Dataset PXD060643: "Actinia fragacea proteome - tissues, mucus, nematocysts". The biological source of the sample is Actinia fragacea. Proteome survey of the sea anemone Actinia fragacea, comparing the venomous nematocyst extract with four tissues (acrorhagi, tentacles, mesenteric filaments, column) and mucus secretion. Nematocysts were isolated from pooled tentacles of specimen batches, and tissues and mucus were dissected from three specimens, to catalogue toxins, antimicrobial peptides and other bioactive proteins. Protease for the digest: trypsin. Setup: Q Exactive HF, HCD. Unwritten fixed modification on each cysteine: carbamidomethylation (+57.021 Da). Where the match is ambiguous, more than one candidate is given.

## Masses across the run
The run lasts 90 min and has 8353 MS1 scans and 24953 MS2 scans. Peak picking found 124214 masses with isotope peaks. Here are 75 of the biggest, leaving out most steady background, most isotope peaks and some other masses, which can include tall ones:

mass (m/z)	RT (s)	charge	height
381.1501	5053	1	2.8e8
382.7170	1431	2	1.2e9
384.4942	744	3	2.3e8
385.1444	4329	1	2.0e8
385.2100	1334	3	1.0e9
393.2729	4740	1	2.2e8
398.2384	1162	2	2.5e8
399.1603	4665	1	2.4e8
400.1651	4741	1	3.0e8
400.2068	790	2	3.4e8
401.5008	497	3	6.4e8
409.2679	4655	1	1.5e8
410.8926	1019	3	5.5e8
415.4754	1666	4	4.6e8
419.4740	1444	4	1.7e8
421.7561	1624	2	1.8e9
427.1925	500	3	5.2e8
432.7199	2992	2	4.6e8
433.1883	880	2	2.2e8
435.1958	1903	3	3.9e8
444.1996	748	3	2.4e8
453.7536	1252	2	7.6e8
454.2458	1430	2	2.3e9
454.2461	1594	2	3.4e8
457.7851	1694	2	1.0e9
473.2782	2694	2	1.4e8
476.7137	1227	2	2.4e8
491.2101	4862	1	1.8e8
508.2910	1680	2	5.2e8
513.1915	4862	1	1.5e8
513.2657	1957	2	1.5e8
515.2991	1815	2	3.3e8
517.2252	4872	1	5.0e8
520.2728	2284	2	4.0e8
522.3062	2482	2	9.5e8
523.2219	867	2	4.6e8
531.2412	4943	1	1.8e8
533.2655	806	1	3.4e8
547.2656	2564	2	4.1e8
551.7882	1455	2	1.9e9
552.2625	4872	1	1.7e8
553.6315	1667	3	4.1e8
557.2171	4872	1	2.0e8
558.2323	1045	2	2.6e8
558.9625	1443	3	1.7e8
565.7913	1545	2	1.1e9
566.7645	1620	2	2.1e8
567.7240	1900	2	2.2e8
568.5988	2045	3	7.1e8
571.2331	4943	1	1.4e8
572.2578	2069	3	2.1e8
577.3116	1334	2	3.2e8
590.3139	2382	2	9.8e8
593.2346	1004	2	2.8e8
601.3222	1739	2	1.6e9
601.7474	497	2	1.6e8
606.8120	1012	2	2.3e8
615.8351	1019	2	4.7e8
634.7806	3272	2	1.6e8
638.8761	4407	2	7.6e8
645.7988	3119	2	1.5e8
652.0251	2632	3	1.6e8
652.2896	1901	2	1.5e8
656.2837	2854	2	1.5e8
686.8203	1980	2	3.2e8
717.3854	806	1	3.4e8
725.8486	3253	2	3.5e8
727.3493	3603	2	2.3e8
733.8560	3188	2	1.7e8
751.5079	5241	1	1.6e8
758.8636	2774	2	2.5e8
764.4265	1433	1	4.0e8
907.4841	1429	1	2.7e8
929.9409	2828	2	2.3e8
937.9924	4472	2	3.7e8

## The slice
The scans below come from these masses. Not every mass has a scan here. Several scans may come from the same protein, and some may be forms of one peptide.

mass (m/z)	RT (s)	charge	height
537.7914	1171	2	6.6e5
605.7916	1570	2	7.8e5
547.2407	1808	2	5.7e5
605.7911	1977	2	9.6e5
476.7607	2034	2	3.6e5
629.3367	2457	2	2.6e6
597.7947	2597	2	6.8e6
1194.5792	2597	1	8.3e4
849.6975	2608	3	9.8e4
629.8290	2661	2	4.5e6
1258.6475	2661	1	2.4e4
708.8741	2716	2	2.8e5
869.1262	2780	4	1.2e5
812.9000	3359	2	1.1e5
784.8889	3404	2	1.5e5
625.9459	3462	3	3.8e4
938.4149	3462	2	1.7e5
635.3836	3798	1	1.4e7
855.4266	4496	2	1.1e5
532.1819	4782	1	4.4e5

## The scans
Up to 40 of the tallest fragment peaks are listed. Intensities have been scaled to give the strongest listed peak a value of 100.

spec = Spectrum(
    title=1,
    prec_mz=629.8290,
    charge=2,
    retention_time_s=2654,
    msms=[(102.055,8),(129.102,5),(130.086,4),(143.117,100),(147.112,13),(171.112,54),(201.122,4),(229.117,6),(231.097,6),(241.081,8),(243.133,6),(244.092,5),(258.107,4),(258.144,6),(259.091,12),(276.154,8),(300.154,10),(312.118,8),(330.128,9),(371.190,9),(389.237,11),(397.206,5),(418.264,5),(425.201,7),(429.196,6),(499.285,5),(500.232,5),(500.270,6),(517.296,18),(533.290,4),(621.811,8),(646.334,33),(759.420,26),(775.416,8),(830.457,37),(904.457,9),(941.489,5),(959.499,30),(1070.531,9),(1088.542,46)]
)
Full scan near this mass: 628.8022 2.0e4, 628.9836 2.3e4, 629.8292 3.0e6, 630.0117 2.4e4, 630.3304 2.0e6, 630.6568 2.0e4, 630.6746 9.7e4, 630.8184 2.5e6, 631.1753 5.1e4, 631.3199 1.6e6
Interpreted peaks:
* 143.12 = a2
* 171.11 = b2
* 1088.54 = y9
* 830.46 = y7
* 646.33 = y5
* 959.50 = y8
* 759.42 = y6
* 517.30 = y4
* 147.11 = y1
* 259.09 = internal-Q[Deamidated]E
* 389.24 = y3
* 300.15 = b3
* 330.13 = internal-Q[Deamidated]EA
* 1070.53 = y9-H2O
* 371.19 = internal-LEQ
* 102.06 = imm. E
* 241.08 = internal-Q[Deamidated]E-H2O
* 276.15 = y2
* 312.12 = internal-Q[Deamidated]EA-H2O
* 500.27 = y4-NH3
* 258.14 = y2-H2O
* 231.10 = internal-Q[Deamidated]E-CO
* 429.20 = b4
* 229.12 = internal-VQ[Deamidated]
* 243.13 = internal-LE
* 941.49 = y8-H2O
* 500.23 = b5
* 129.10 = y1-H2O
* 499.29 = y4-H2O
* 258.11 = internal-EQ
* 130.09 = y1-NH3
* 201.12 = internal-VQ[Deamidated]-CO
Likeliest peptide: AVQ[Deamidated]EALEQLEK (confidence 99%)
From: Uncharacterized protein LOC116300735 (LOC116300735, A0A6P8IFK0, Actinia tenebrosa)

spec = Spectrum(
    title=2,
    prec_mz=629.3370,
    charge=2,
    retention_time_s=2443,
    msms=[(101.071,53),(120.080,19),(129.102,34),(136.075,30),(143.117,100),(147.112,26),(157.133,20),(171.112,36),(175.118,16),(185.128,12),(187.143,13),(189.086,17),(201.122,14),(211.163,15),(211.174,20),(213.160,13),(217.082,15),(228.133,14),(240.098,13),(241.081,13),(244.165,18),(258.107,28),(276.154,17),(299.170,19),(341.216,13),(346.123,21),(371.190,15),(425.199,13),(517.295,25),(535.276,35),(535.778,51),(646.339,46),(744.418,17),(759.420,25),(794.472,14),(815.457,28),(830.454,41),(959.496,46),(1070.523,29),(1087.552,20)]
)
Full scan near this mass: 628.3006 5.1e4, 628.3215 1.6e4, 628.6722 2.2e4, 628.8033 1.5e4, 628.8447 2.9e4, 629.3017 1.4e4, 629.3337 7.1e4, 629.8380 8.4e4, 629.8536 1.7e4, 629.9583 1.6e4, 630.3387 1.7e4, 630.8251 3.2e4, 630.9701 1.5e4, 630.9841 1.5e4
Compared with scan 1, this peptide measures about 0.98 Da lighter. Shared peaks include that scan's b2, y1, y2, y4, y5, y6, y7 and y8. Shifted by that mass: that scan's b3 to 299.17, y9 to 1087.55.
Interpreted peaks:
* 143.12 = a2
* 101.07 = imm. Q
* 959.50 = y8
* 646.34 = y5
* 830.45 = y7
* 171.11 = b2
* 535.28 = y9-H2O++
* 129.10 = y1-H2O
* 1070.52 = y9-NH3
* 258.11 = internal-QE
* 147.11 = y1
* 759.42 = y6
* 517.30 = y4
* 1087.55 = y9
* 157.13 = internal-AL-CO
* 299.17 = b3
* 276.15 = y2
* 371.19 = internal-LEQ
* 228.13 = internal-VQ
* 240.10 = internal-QE-H2O
* 185.13 = internal-AL
Likeliest peptide: AVQEALEQLEK (confidence 99%)
From: Uncharacterized protein LOC116300735 (LOC116300735, A0A6P8IFK0, Actinia tenebrosa)

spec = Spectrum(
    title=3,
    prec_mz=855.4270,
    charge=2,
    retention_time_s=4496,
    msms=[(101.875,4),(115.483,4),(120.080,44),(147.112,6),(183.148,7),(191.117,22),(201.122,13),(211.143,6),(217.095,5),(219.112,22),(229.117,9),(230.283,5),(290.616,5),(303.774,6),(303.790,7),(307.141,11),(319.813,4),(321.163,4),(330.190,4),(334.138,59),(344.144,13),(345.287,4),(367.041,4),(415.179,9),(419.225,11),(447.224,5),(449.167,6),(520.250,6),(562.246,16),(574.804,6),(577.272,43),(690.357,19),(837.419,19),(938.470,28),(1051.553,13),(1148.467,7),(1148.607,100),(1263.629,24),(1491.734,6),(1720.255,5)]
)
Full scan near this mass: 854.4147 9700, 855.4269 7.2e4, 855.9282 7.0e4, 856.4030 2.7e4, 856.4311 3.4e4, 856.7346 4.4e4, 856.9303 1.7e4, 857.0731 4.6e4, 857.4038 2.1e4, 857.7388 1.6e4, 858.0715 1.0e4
Interpreted peaks:
* 1148.61 = y11
* 334.14 = b3
* 120.08 = imm. F
* 577.27 = y6
* 938.47 = y9
* 1263.63 = y12
* 219.11 = b2
* 191.12 = a2
* 690.36 = y7
* 837.42 = y8
* 562.25 = b5
* 201.12 = internal-DL-CO
* 344.14 = internal-DLD
* 1051.55 = y10
* 419.23 = a4
* 307.14 = y2
* 229.12 = internal-DL
* 415.18 = internal-ADLD
* 183.15 = internal-PL-CO
* 574.80 = y11++
* 1491.73 = y14
* 520.25 = y5
* 211.14 = internal-PL
* 147.11 = y1
* 447.22 = b4
Likeliest peptide: FADLDPLTFIGGGVCK (confidence 99%)
From: Uncharacterized protein LOC116295620 isoform X1 (LOC116295620, A0A6P8I381, Actinia tenebrosa)

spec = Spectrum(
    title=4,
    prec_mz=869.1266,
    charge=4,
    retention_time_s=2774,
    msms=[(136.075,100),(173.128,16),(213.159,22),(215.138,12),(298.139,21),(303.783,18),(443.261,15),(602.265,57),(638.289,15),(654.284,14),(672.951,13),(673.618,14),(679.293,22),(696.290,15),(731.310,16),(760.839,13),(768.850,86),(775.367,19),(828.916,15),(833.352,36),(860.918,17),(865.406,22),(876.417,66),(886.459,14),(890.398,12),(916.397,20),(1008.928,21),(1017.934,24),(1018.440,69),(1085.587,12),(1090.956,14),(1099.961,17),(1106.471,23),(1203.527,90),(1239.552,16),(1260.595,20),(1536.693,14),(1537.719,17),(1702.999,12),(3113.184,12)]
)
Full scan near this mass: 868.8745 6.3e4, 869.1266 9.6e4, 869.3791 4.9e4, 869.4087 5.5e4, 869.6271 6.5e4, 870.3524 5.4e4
Interpreted peaks:
* 136.08 = imm. Y
* 1203.53 = y10
* 1018.44 = b19++ iso1
* 602.27 = y10++
* 833.35 = b15++
* 1017.93 = b19++
* 1106.47 = y9
* 1008.93 = b19-H2O++
* 916.40 = b17-H2O++
* 775.37 = y6
* 731.31 = b13++
* 1090.96 = b20-NH3++
* 890.40 = y7
* 215.14 = a2
Likeliest peptide: EILHHDSSASHCSFGPSQGYAPSEDNFGFYK with an M+2 precursor (confidence 55%)
From: Uncharacterized protein LOC116295620 isoform X1 (LOC116295620, A0A6P8I381, Actinia tenebrosa), if the peptide is right

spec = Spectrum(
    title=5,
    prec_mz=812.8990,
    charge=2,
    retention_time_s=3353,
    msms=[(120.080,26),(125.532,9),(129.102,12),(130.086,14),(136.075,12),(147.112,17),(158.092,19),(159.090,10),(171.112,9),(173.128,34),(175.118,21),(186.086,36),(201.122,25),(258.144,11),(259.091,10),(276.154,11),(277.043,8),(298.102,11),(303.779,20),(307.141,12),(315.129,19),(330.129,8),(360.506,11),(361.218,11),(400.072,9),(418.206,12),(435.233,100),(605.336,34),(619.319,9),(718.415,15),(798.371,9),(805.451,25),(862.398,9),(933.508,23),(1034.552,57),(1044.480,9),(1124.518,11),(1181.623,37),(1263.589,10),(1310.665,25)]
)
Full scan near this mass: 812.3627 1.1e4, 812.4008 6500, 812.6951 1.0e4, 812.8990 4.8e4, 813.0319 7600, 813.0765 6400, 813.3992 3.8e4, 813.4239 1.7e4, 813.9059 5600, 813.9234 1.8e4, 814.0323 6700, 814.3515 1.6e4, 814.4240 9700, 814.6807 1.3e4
Interpreted peaks:
* 435.23 = y3
* 1034.55 = y9
* 1181.62 = y10
* 186.09 = b2
* 605.34 = y5
* 173.13 = internal-SL-CO
* 120.08 = imm. F
* 805.45 = y7
* 201.12 = internal-SL
* 1310.67 = y11
* 933.51 = y8
* 175.12 = y1
* 315.13 = b3
* 158.09 = a2
* 718.42 = y6
* 418.21 = y3-NH3
* 136.08 = imm. Y
* 258.14 = internal-SLG
* 298.10 = b3-NH3
* 259.09 = internal-EE
* 171.11 = internal-LG
* 330.13 = internal-AEE
Likeliest peptide: NAEEFTQSLGIPYR (confidence 99%)
From: serine--tRNA ligase (LOC116300296, A0A6P8IA72, Actinia tenebrosa)

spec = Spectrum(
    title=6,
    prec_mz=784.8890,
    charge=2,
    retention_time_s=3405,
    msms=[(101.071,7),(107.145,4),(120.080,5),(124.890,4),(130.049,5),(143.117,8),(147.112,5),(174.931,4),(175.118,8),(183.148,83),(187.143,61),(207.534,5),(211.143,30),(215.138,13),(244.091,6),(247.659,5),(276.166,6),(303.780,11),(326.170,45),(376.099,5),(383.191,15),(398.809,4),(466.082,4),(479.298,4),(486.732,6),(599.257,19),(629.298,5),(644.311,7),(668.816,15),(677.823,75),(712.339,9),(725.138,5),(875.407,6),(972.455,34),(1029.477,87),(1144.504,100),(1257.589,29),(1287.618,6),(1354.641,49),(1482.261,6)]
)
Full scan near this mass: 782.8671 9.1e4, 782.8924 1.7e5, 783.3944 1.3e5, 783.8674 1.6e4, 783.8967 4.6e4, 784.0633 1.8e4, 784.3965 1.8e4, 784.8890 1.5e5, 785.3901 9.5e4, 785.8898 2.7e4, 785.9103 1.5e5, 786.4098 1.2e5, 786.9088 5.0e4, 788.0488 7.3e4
Interpreted peaks:
* 1144.50 = y9
* 1029.48 = y8
* 183.15 = internal-IP-CO
* 677.82 = y11++
* 187.14 = a2
* 1354.64 = y11
* 326.17 = internal-PLD
* 972.46 = y7
* 211.14 = internal-IP
* 1257.59 = y10
* 599.26 = y4
* 383.19 = internal-PLDG
* 668.82 = y11-H2O++
* 215.14 = b2
* 712.34 = y5
* 175.12 = y1
* 486.73 = y7++
* 276.17 = y2
* 875.41 = y6
* 629.30 = y10++
Likeliest peptide: TIPLDGPYLCYTR (confidence 99%)
From: Aldehyde dehydrogenase, mitochondrial-like (LOC116289167, A0A6P8H691, Actinia tenebrosa)

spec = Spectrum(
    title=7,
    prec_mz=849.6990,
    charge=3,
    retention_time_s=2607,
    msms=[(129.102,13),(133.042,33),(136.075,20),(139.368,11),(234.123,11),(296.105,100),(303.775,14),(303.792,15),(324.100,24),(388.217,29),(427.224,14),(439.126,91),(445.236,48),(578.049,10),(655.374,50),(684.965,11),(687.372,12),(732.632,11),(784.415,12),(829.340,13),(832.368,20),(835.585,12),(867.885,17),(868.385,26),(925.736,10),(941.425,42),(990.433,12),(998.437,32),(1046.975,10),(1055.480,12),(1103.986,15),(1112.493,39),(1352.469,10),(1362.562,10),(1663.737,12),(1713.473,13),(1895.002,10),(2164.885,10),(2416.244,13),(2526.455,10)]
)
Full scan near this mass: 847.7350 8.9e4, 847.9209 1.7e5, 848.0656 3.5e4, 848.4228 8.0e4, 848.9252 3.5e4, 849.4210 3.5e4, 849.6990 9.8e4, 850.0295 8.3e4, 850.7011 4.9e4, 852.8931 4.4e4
Interpreted peaks:
* 296.11 = a2
* 439.13 = b3
* 655.37 = y7
* 445.24 = y5
* 941.43 = y17++
* 1112.49 = y20++
* 133.04 = a1
* 998.44 = y18++
* 388.22 = y4
* 868.39 = y16++ iso1
* 324.10 = b2
* 136.08 = imm. Y
* 832.37 = y15++
* 867.89 = y16++
* 1103.99 = y20-NH3++
* 427.22 = y5-H2O
* 129.10 = y1-H2O
* 1663.74 = y15
* 784.42 = y8
Likeliest peptide: CYDLNFANTCESCKEPIGPGSK (confidence 90%)
From: Testin-like (LOC116301241, A0A6P8IHD7, Actinia tenebrosa)

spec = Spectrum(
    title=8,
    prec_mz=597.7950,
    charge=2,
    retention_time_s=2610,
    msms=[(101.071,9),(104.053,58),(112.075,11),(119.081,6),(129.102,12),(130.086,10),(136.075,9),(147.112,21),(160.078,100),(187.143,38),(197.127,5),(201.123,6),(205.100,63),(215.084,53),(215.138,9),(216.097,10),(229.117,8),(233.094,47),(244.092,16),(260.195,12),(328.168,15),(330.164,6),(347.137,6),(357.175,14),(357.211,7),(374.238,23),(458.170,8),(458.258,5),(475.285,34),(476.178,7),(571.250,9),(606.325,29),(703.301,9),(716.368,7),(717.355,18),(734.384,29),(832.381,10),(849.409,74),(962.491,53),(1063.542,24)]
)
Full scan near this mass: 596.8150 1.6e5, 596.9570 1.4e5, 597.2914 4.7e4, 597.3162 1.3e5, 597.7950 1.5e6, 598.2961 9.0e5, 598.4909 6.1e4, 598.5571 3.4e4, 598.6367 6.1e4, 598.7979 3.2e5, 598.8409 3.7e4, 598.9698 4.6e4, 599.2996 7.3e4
Interpreted peaks:
* 849.41 = y7
* 205.10 = a2
* 104.05 = imm. M
* 215.08 = b2-H2O
* 962.49 = y8
* 233.09 = b2
* 187.14 = internal-TL-CO
* 475.29 = y4
* 606.33 = y5
* 734.38 = y6
* 1063.54 = y9
* 374.24 = y3
* 147.11 = y1
* 717.36 = y6-NH3
* 244.09 = internal-DQ
* 328.17 = b3-H2O
* 357.18 = internal-LDQ
* 129.10 = y1-H2O
* 260.20 = y2
* 832.38 = y7-NH3
* 130.09 = y1-NH3
* 216.10 = internal-TN
* 101.07 = imm. Q
* 215.14 = internal-TL
* 571.25 = b5-H2O
* 229.12 = internal-LD
* 357.21 = y3-NH3
* 716.37 = y6-H2O
* 476.18 = internal-DQMT
* 347.14 = internal-MTN
* 201.12 = internal-LD-CO
* 330.16 = internal-TLD
* 197.13 = internal-TL-H2O
* 458.26 = y4-NH3
Likeliest peptide: MTLDQMTNIK (confidence 99%)
From: Uncharacterized protein LOC116295620 isoform X1 (LOC116295620, A0A6P8I381, Actinia tenebrosa)

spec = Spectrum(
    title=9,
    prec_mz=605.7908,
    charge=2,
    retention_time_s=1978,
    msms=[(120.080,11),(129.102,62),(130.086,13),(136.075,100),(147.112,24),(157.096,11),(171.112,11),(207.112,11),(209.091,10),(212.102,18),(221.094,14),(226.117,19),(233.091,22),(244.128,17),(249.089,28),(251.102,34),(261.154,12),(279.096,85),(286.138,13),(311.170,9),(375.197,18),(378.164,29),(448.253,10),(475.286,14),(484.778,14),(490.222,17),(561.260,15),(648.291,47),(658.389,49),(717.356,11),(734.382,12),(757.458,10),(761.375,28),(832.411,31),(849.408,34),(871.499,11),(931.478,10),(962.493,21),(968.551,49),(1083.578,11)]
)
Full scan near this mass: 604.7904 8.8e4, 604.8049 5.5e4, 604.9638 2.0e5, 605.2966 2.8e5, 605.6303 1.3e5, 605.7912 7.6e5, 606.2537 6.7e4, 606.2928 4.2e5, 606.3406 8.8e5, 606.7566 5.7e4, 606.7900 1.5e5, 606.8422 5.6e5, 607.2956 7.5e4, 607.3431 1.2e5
Compared with scan 8, this peptide measures about 15.99 Da heavier. Recurring here: scan 8's y1, y4, y6, y7 and y8. Shifted by that mass: that scan's b2 to 249.09.
Interpreted peaks:
* 129.10 = y1-H2O
* 849.41 = y7
* 249.09 = b2
* 147.11 = y1
* 962.49 = y8
* 221.09 = a2
* 475.29 = y4
* 130.09 = y1-NH3
* 734.38 = y6
* 717.36 = y6-NH3
Likeliest peptide: M[Oxidation]TLDQMTNIK (confidence 95%)
From: Uncharacterized protein LOC116295620 isoform X1 (LOC116295620, A0A6P8I381, Actinia tenebrosa)
Probable co-eluting peptide: KDPNVPLFGPK, charge 2, m/z 606.34; its peaks: b2 244.13, y4 448.25, y6 658.39, y7 757.46, y8 871.50, y9 968.55, y10 1083.58

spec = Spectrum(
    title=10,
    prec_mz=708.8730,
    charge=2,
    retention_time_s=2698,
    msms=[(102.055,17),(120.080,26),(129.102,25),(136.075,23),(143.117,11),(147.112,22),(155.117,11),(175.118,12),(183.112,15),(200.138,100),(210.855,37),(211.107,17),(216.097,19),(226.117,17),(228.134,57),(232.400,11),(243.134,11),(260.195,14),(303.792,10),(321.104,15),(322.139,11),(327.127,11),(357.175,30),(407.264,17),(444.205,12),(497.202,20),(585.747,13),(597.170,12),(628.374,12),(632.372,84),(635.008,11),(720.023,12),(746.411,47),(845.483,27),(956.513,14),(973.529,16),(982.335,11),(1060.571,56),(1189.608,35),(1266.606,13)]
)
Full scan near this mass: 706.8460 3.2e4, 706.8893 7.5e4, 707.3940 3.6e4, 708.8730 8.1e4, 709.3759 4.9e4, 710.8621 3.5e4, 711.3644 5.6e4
Interpreted peaks:
* 200.14 = a2
* 632.37 = y5
* 228.13 = b2
* 1060.57 = y9
* 746.41 = y6
* 1189.61 = y10
* 357.18 = b3
* 845.48 = y7
* 120.08 = imm. F
* 129.10 = y1-H2O
* 147.11 = y1
* 216.10 = internal-SQ
* 211.11 = b2-NH3
* 407.26 = y3
* 226.12 = internal-PQ
* 102.06 = imm. E
* 973.53 = y8
* 956.51 = y8-NH3
* 260.20 = y2
* 444.21 = b4
* 243.13 = internal-LE
Likeliest peptide: NLESQVNPQFLK (confidence 99%)
From: Guanylate-binding protein 2-like (LOC116308679, A0A6P8JF70, Actinia tenebrosa)

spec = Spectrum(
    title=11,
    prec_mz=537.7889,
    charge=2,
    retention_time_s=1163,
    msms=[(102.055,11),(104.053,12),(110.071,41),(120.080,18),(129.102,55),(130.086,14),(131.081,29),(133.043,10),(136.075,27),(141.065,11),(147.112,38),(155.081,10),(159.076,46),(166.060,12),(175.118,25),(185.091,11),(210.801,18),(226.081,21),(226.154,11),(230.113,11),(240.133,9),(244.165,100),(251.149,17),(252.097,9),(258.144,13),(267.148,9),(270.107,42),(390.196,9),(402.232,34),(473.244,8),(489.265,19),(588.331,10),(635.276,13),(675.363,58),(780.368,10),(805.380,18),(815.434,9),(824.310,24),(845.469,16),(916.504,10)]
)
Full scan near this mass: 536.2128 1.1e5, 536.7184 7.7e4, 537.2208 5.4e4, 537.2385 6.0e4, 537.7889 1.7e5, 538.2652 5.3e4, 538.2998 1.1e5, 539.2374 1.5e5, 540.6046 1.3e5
Interpreted peaks:
* 675.36 = y7
* 129.10 = y1-H2O
* 159.08 = b2
* 147.11 = y1
* 402.23 = y4
* 131.08 = a2
* 489.27 = y5
* 845.47 = y9
* 130.09 = y1-NH3
* 258.14 = internal-GIS
* 141.07 = b2-H2O
* 230.11 = b3
* 916.50 = y10
* 588.33 = y6
* 240.13 = internal-GIS-H2O
Likeliest peptide: SAAGISVSPSAK (confidence 99%)
From: Uncharacterized protein LOC116300735 (LOC116300735, A0A6P8IFK0, Actinia tenebrosa)

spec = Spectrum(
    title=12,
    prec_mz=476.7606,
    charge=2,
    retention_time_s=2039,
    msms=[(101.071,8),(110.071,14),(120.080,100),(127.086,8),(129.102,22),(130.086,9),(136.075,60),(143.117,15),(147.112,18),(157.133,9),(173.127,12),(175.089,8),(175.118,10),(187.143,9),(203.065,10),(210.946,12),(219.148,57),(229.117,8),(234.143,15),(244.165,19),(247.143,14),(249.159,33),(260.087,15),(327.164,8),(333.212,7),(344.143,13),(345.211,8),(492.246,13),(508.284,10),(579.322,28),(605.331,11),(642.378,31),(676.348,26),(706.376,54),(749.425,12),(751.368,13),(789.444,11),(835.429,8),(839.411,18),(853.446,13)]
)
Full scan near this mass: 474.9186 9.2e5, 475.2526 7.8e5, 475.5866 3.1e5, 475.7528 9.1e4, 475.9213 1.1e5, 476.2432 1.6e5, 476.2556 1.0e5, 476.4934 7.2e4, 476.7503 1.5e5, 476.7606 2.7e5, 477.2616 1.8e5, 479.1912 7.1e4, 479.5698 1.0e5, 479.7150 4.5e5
Interpreted peaks:
* 120.08 = imm. F
* 219.15 = a2
* 706.38 = y6
* 642.38 = y6-CH4SO
* 129.10 = y1-H2O
* 244.17 = y2
* 147.11 = y1
* 247.14 = b2
* 492.25 = y4
* 853.45 = y7
* 605.33 = y5
* 789.44 = y7-CH4SO
* 130.09 = y1-NH3
* 835.43 = y7-H2O
* 345.21 = y3
Likeliest peptide: VFTIM[Oxidation]TPK (confidence 99%)
From: Uncharacterized protein LOC116295620 isoform X1 (LOC116295620, A0A6P8I381, Actinia tenebrosa)

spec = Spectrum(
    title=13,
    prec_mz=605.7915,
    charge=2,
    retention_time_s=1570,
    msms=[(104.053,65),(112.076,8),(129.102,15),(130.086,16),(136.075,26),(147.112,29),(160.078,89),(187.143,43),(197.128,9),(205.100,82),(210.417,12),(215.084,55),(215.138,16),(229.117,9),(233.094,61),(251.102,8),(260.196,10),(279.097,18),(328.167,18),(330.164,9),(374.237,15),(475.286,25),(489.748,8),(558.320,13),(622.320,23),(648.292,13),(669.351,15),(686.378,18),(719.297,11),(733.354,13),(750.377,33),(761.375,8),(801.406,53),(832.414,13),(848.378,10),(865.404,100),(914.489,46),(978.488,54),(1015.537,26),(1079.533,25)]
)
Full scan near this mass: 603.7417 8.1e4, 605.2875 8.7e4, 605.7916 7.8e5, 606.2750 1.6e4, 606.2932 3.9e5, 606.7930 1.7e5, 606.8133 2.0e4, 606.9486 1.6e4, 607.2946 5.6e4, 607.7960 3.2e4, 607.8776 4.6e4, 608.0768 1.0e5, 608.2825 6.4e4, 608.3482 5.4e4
Against scan 8, the neutral mass is about 15.99 Da heavier. Shared peaks include that scan's b2, y1, y2, y3 and y4. Moved by the same mass: scan 8's y5 to 622.32, y6 to 750.38, y7 to 865.40, y8 to 978.49, y9 to 1079.53.
Interpreted peaks:
* 865.40 = y7
* 205.10 = a2
* 104.05 = imm. M
* 233.09 = b2
* 215.08 = b2-H2O
* 978.49 = y8
* 801.41 = y7-CH4SO
* 914.49 = y8-CH4SO
* 187.14 = internal-TL-CO
* 750.38 = y6
* 147.11 = y1
* 1015.54 = y9-CH4SO
* 475.29 = y4
* 1079.53 = y9
* 622.32 = y5
* 686.38 = y6-CH4SO
* 328.17 = b3-H2O
* 215.14 = internal-TL
* 130.09 = y1-NH3
* 374.24 = y3
* 129.10 = y1-H2O
* 558.32 = y5-CH4SO
* 733.35 = y6-NH3
* 260.20 = y2
* 848.38 = y7-NH3
* 197.13 = internal-TL-H2O
* 229.12 = internal-LD
* 330.16 = internal-TLD
* 489.75 = y8++
Likeliest peptide: MTLDQM[Oxidation]TNIK (confidence 99%)
From: Uncharacterized protein LOC116295620 isoform X1 (LOC116295620, A0A6P8I381, Actinia tenebrosa)

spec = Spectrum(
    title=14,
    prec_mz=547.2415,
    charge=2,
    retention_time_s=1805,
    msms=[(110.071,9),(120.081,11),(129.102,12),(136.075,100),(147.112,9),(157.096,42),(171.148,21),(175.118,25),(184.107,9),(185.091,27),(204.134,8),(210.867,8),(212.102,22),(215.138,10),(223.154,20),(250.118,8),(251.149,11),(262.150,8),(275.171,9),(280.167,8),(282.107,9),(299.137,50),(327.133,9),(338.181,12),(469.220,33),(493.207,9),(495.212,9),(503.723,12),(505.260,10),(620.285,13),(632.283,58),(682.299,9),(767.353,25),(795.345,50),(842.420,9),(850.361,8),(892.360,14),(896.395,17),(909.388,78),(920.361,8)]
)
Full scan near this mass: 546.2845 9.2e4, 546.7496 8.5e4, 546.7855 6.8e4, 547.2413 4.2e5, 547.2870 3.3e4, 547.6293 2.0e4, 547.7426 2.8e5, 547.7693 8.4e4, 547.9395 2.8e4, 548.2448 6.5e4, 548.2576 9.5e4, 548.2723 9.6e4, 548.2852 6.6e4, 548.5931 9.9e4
Interpreted peaks:
* 136.08 = imm. Y
* 909.39 = y6
* 632.28 = y4
* 299.14 = b3
* 795.35 = y5
* 157.10 = a2
* 469.22 = y3
* 185.09 = b2
* 175.12 = y1
* 212.10 = internal-PN
* 892.36 = y6-NH3
* 503.72 = y7++
* 338.18 = y2
* 184.11 = internal-PN-CO
* 495.21 = y7-NH3++
* 327.13 = internal-YY
* 282.11 = b3-NH3
Likeliest peptide: SPNYYMYR (confidence 99%)
From: a variant or close relative of Uncharacterized protein LOC116295620 isoform X1 (LOC116295620, A0A6P8I381, Actinia tenebrosa)

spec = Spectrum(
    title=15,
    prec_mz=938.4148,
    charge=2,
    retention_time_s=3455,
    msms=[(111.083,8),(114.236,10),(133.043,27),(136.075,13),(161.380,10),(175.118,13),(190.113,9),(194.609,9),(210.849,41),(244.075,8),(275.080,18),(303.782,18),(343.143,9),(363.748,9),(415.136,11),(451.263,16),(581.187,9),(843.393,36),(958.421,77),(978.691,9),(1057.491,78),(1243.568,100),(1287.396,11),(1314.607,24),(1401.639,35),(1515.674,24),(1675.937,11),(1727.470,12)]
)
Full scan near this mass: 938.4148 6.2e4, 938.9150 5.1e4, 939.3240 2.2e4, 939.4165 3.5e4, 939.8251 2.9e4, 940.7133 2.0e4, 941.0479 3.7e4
Interpreted peaks:
* 1243.57 = y9
* 1057.49 = y8
* 958.42 = y7
* 843.39 = y6
* 1401.64 = y11
* 133.04 = imm. C(cam)
* 1515.67 = y12
* 1314.61 = y10
* 275.08 = internal-CN
* 451.26 = y3
* 136.08 = imm. Y
* 175.12 = y1
* 343.14 = b3-H2O
Likeliest peptide: VTCNSAWVDYNDYLR (confidence 99%)
From: Uncharacterized protein LOC116295620 isoform X1 (LOC116295620, A0A6P8I381, Actinia tenebrosa)

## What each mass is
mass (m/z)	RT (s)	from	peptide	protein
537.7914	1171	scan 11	SAAGISVSPSAK	Uncharacterized protein LOC116300735 (A0A6P8IFK0)
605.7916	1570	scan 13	MTLDQM[Oxidation]TNIK	Uncharacterized protein LOC116295620 isoform X1 (A0A6P8I381)
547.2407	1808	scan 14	SPNYYMYR	a variant or close relative of Uncharacterized protein LOC116295620 isoform X1 (A0A6P8I381)
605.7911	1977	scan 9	M[Oxidation]TLDQMTNIK	Uncharacterized protein LOC116295620 isoform X1 (A0A6P8I381)
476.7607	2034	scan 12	VFTIM[Oxidation]TPK	Uncharacterized protein LOC116295620 isoform X1 (A0A6P8I381)
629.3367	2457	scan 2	AVQEALEQLEK	Uncharacterized protein LOC116300735 (A0A6P8IFK0)
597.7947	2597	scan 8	MTLDQMTNIK	Uncharacterized protein LOC116295620 isoform X1 (A0A6P8I381)
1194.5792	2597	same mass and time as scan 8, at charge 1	MTLDQMTNIK	Uncharacterized protein LOC116295620 isoform X1 (A0A6P8I381)
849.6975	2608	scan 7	CYDLNFANTCESCKEPIGPGSK	Testin-like (A0A6P8IHD7)
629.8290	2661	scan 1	AVQ[Deamidated]EALEQLEK	Uncharacterized protein LOC116300735 (A0A6P8IFK0)
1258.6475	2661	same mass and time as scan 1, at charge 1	AVQ[Deamidated]EALEQLEK	Uncharacterized protein LOC116300735 (A0A6P8IFK0)
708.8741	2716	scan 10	NLESQVNPQFLK	Guanylate-binding protein 2-like (A0A6P8JF70)
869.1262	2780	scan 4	EILHHDSSASHCSFGPSQGYAPSEDNFGFYK with an M+2 precursor (uncertain)	Uncharacterized protein LOC116295620 isoform X1 (A0A6P8I381), if the peptide is right
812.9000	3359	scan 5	NAEEFTQSLGIPYR	serine--tRNA ligase (A0A6P8IA72)
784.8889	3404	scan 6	TIPLDGPYLCYTR	Aldehyde dehydrogenase, mitochondrial-like (A0A6P8H691)
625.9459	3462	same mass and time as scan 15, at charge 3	VTCNSAWVDYNDYLR	Uncharacterized protein LOC116295620 isoform X1 (A0A6P8I381)
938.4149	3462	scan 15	VTCNSAWVDYNDYLR	Uncharacterized protein LOC116295620 isoform X1 (A0A6P8I381)
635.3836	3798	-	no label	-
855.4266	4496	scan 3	FADLDPLTFIGGGVCK	Uncharacterized protein LOC116295620 isoform X1 (A0A6P8I381)
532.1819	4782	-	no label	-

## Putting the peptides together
- Scans 1, 2 and 11: 2 peptides of Uncharacterized protein LOC116300735 (LOC116300735, A0A6P8IFK0, Actinia tenebrosa). These scans cover residues 14-24 and 149-160 of its 284 residues.
- Scans 3, 8, 9, 12, 13, 14 and 15: 5 peptides of Uncharacterized protein LOC116295620 isoform X1 (LOC116295620, A0A6P8I381, Actinia tenebrosa) or of its close relatives. Scan 4 may belong here too.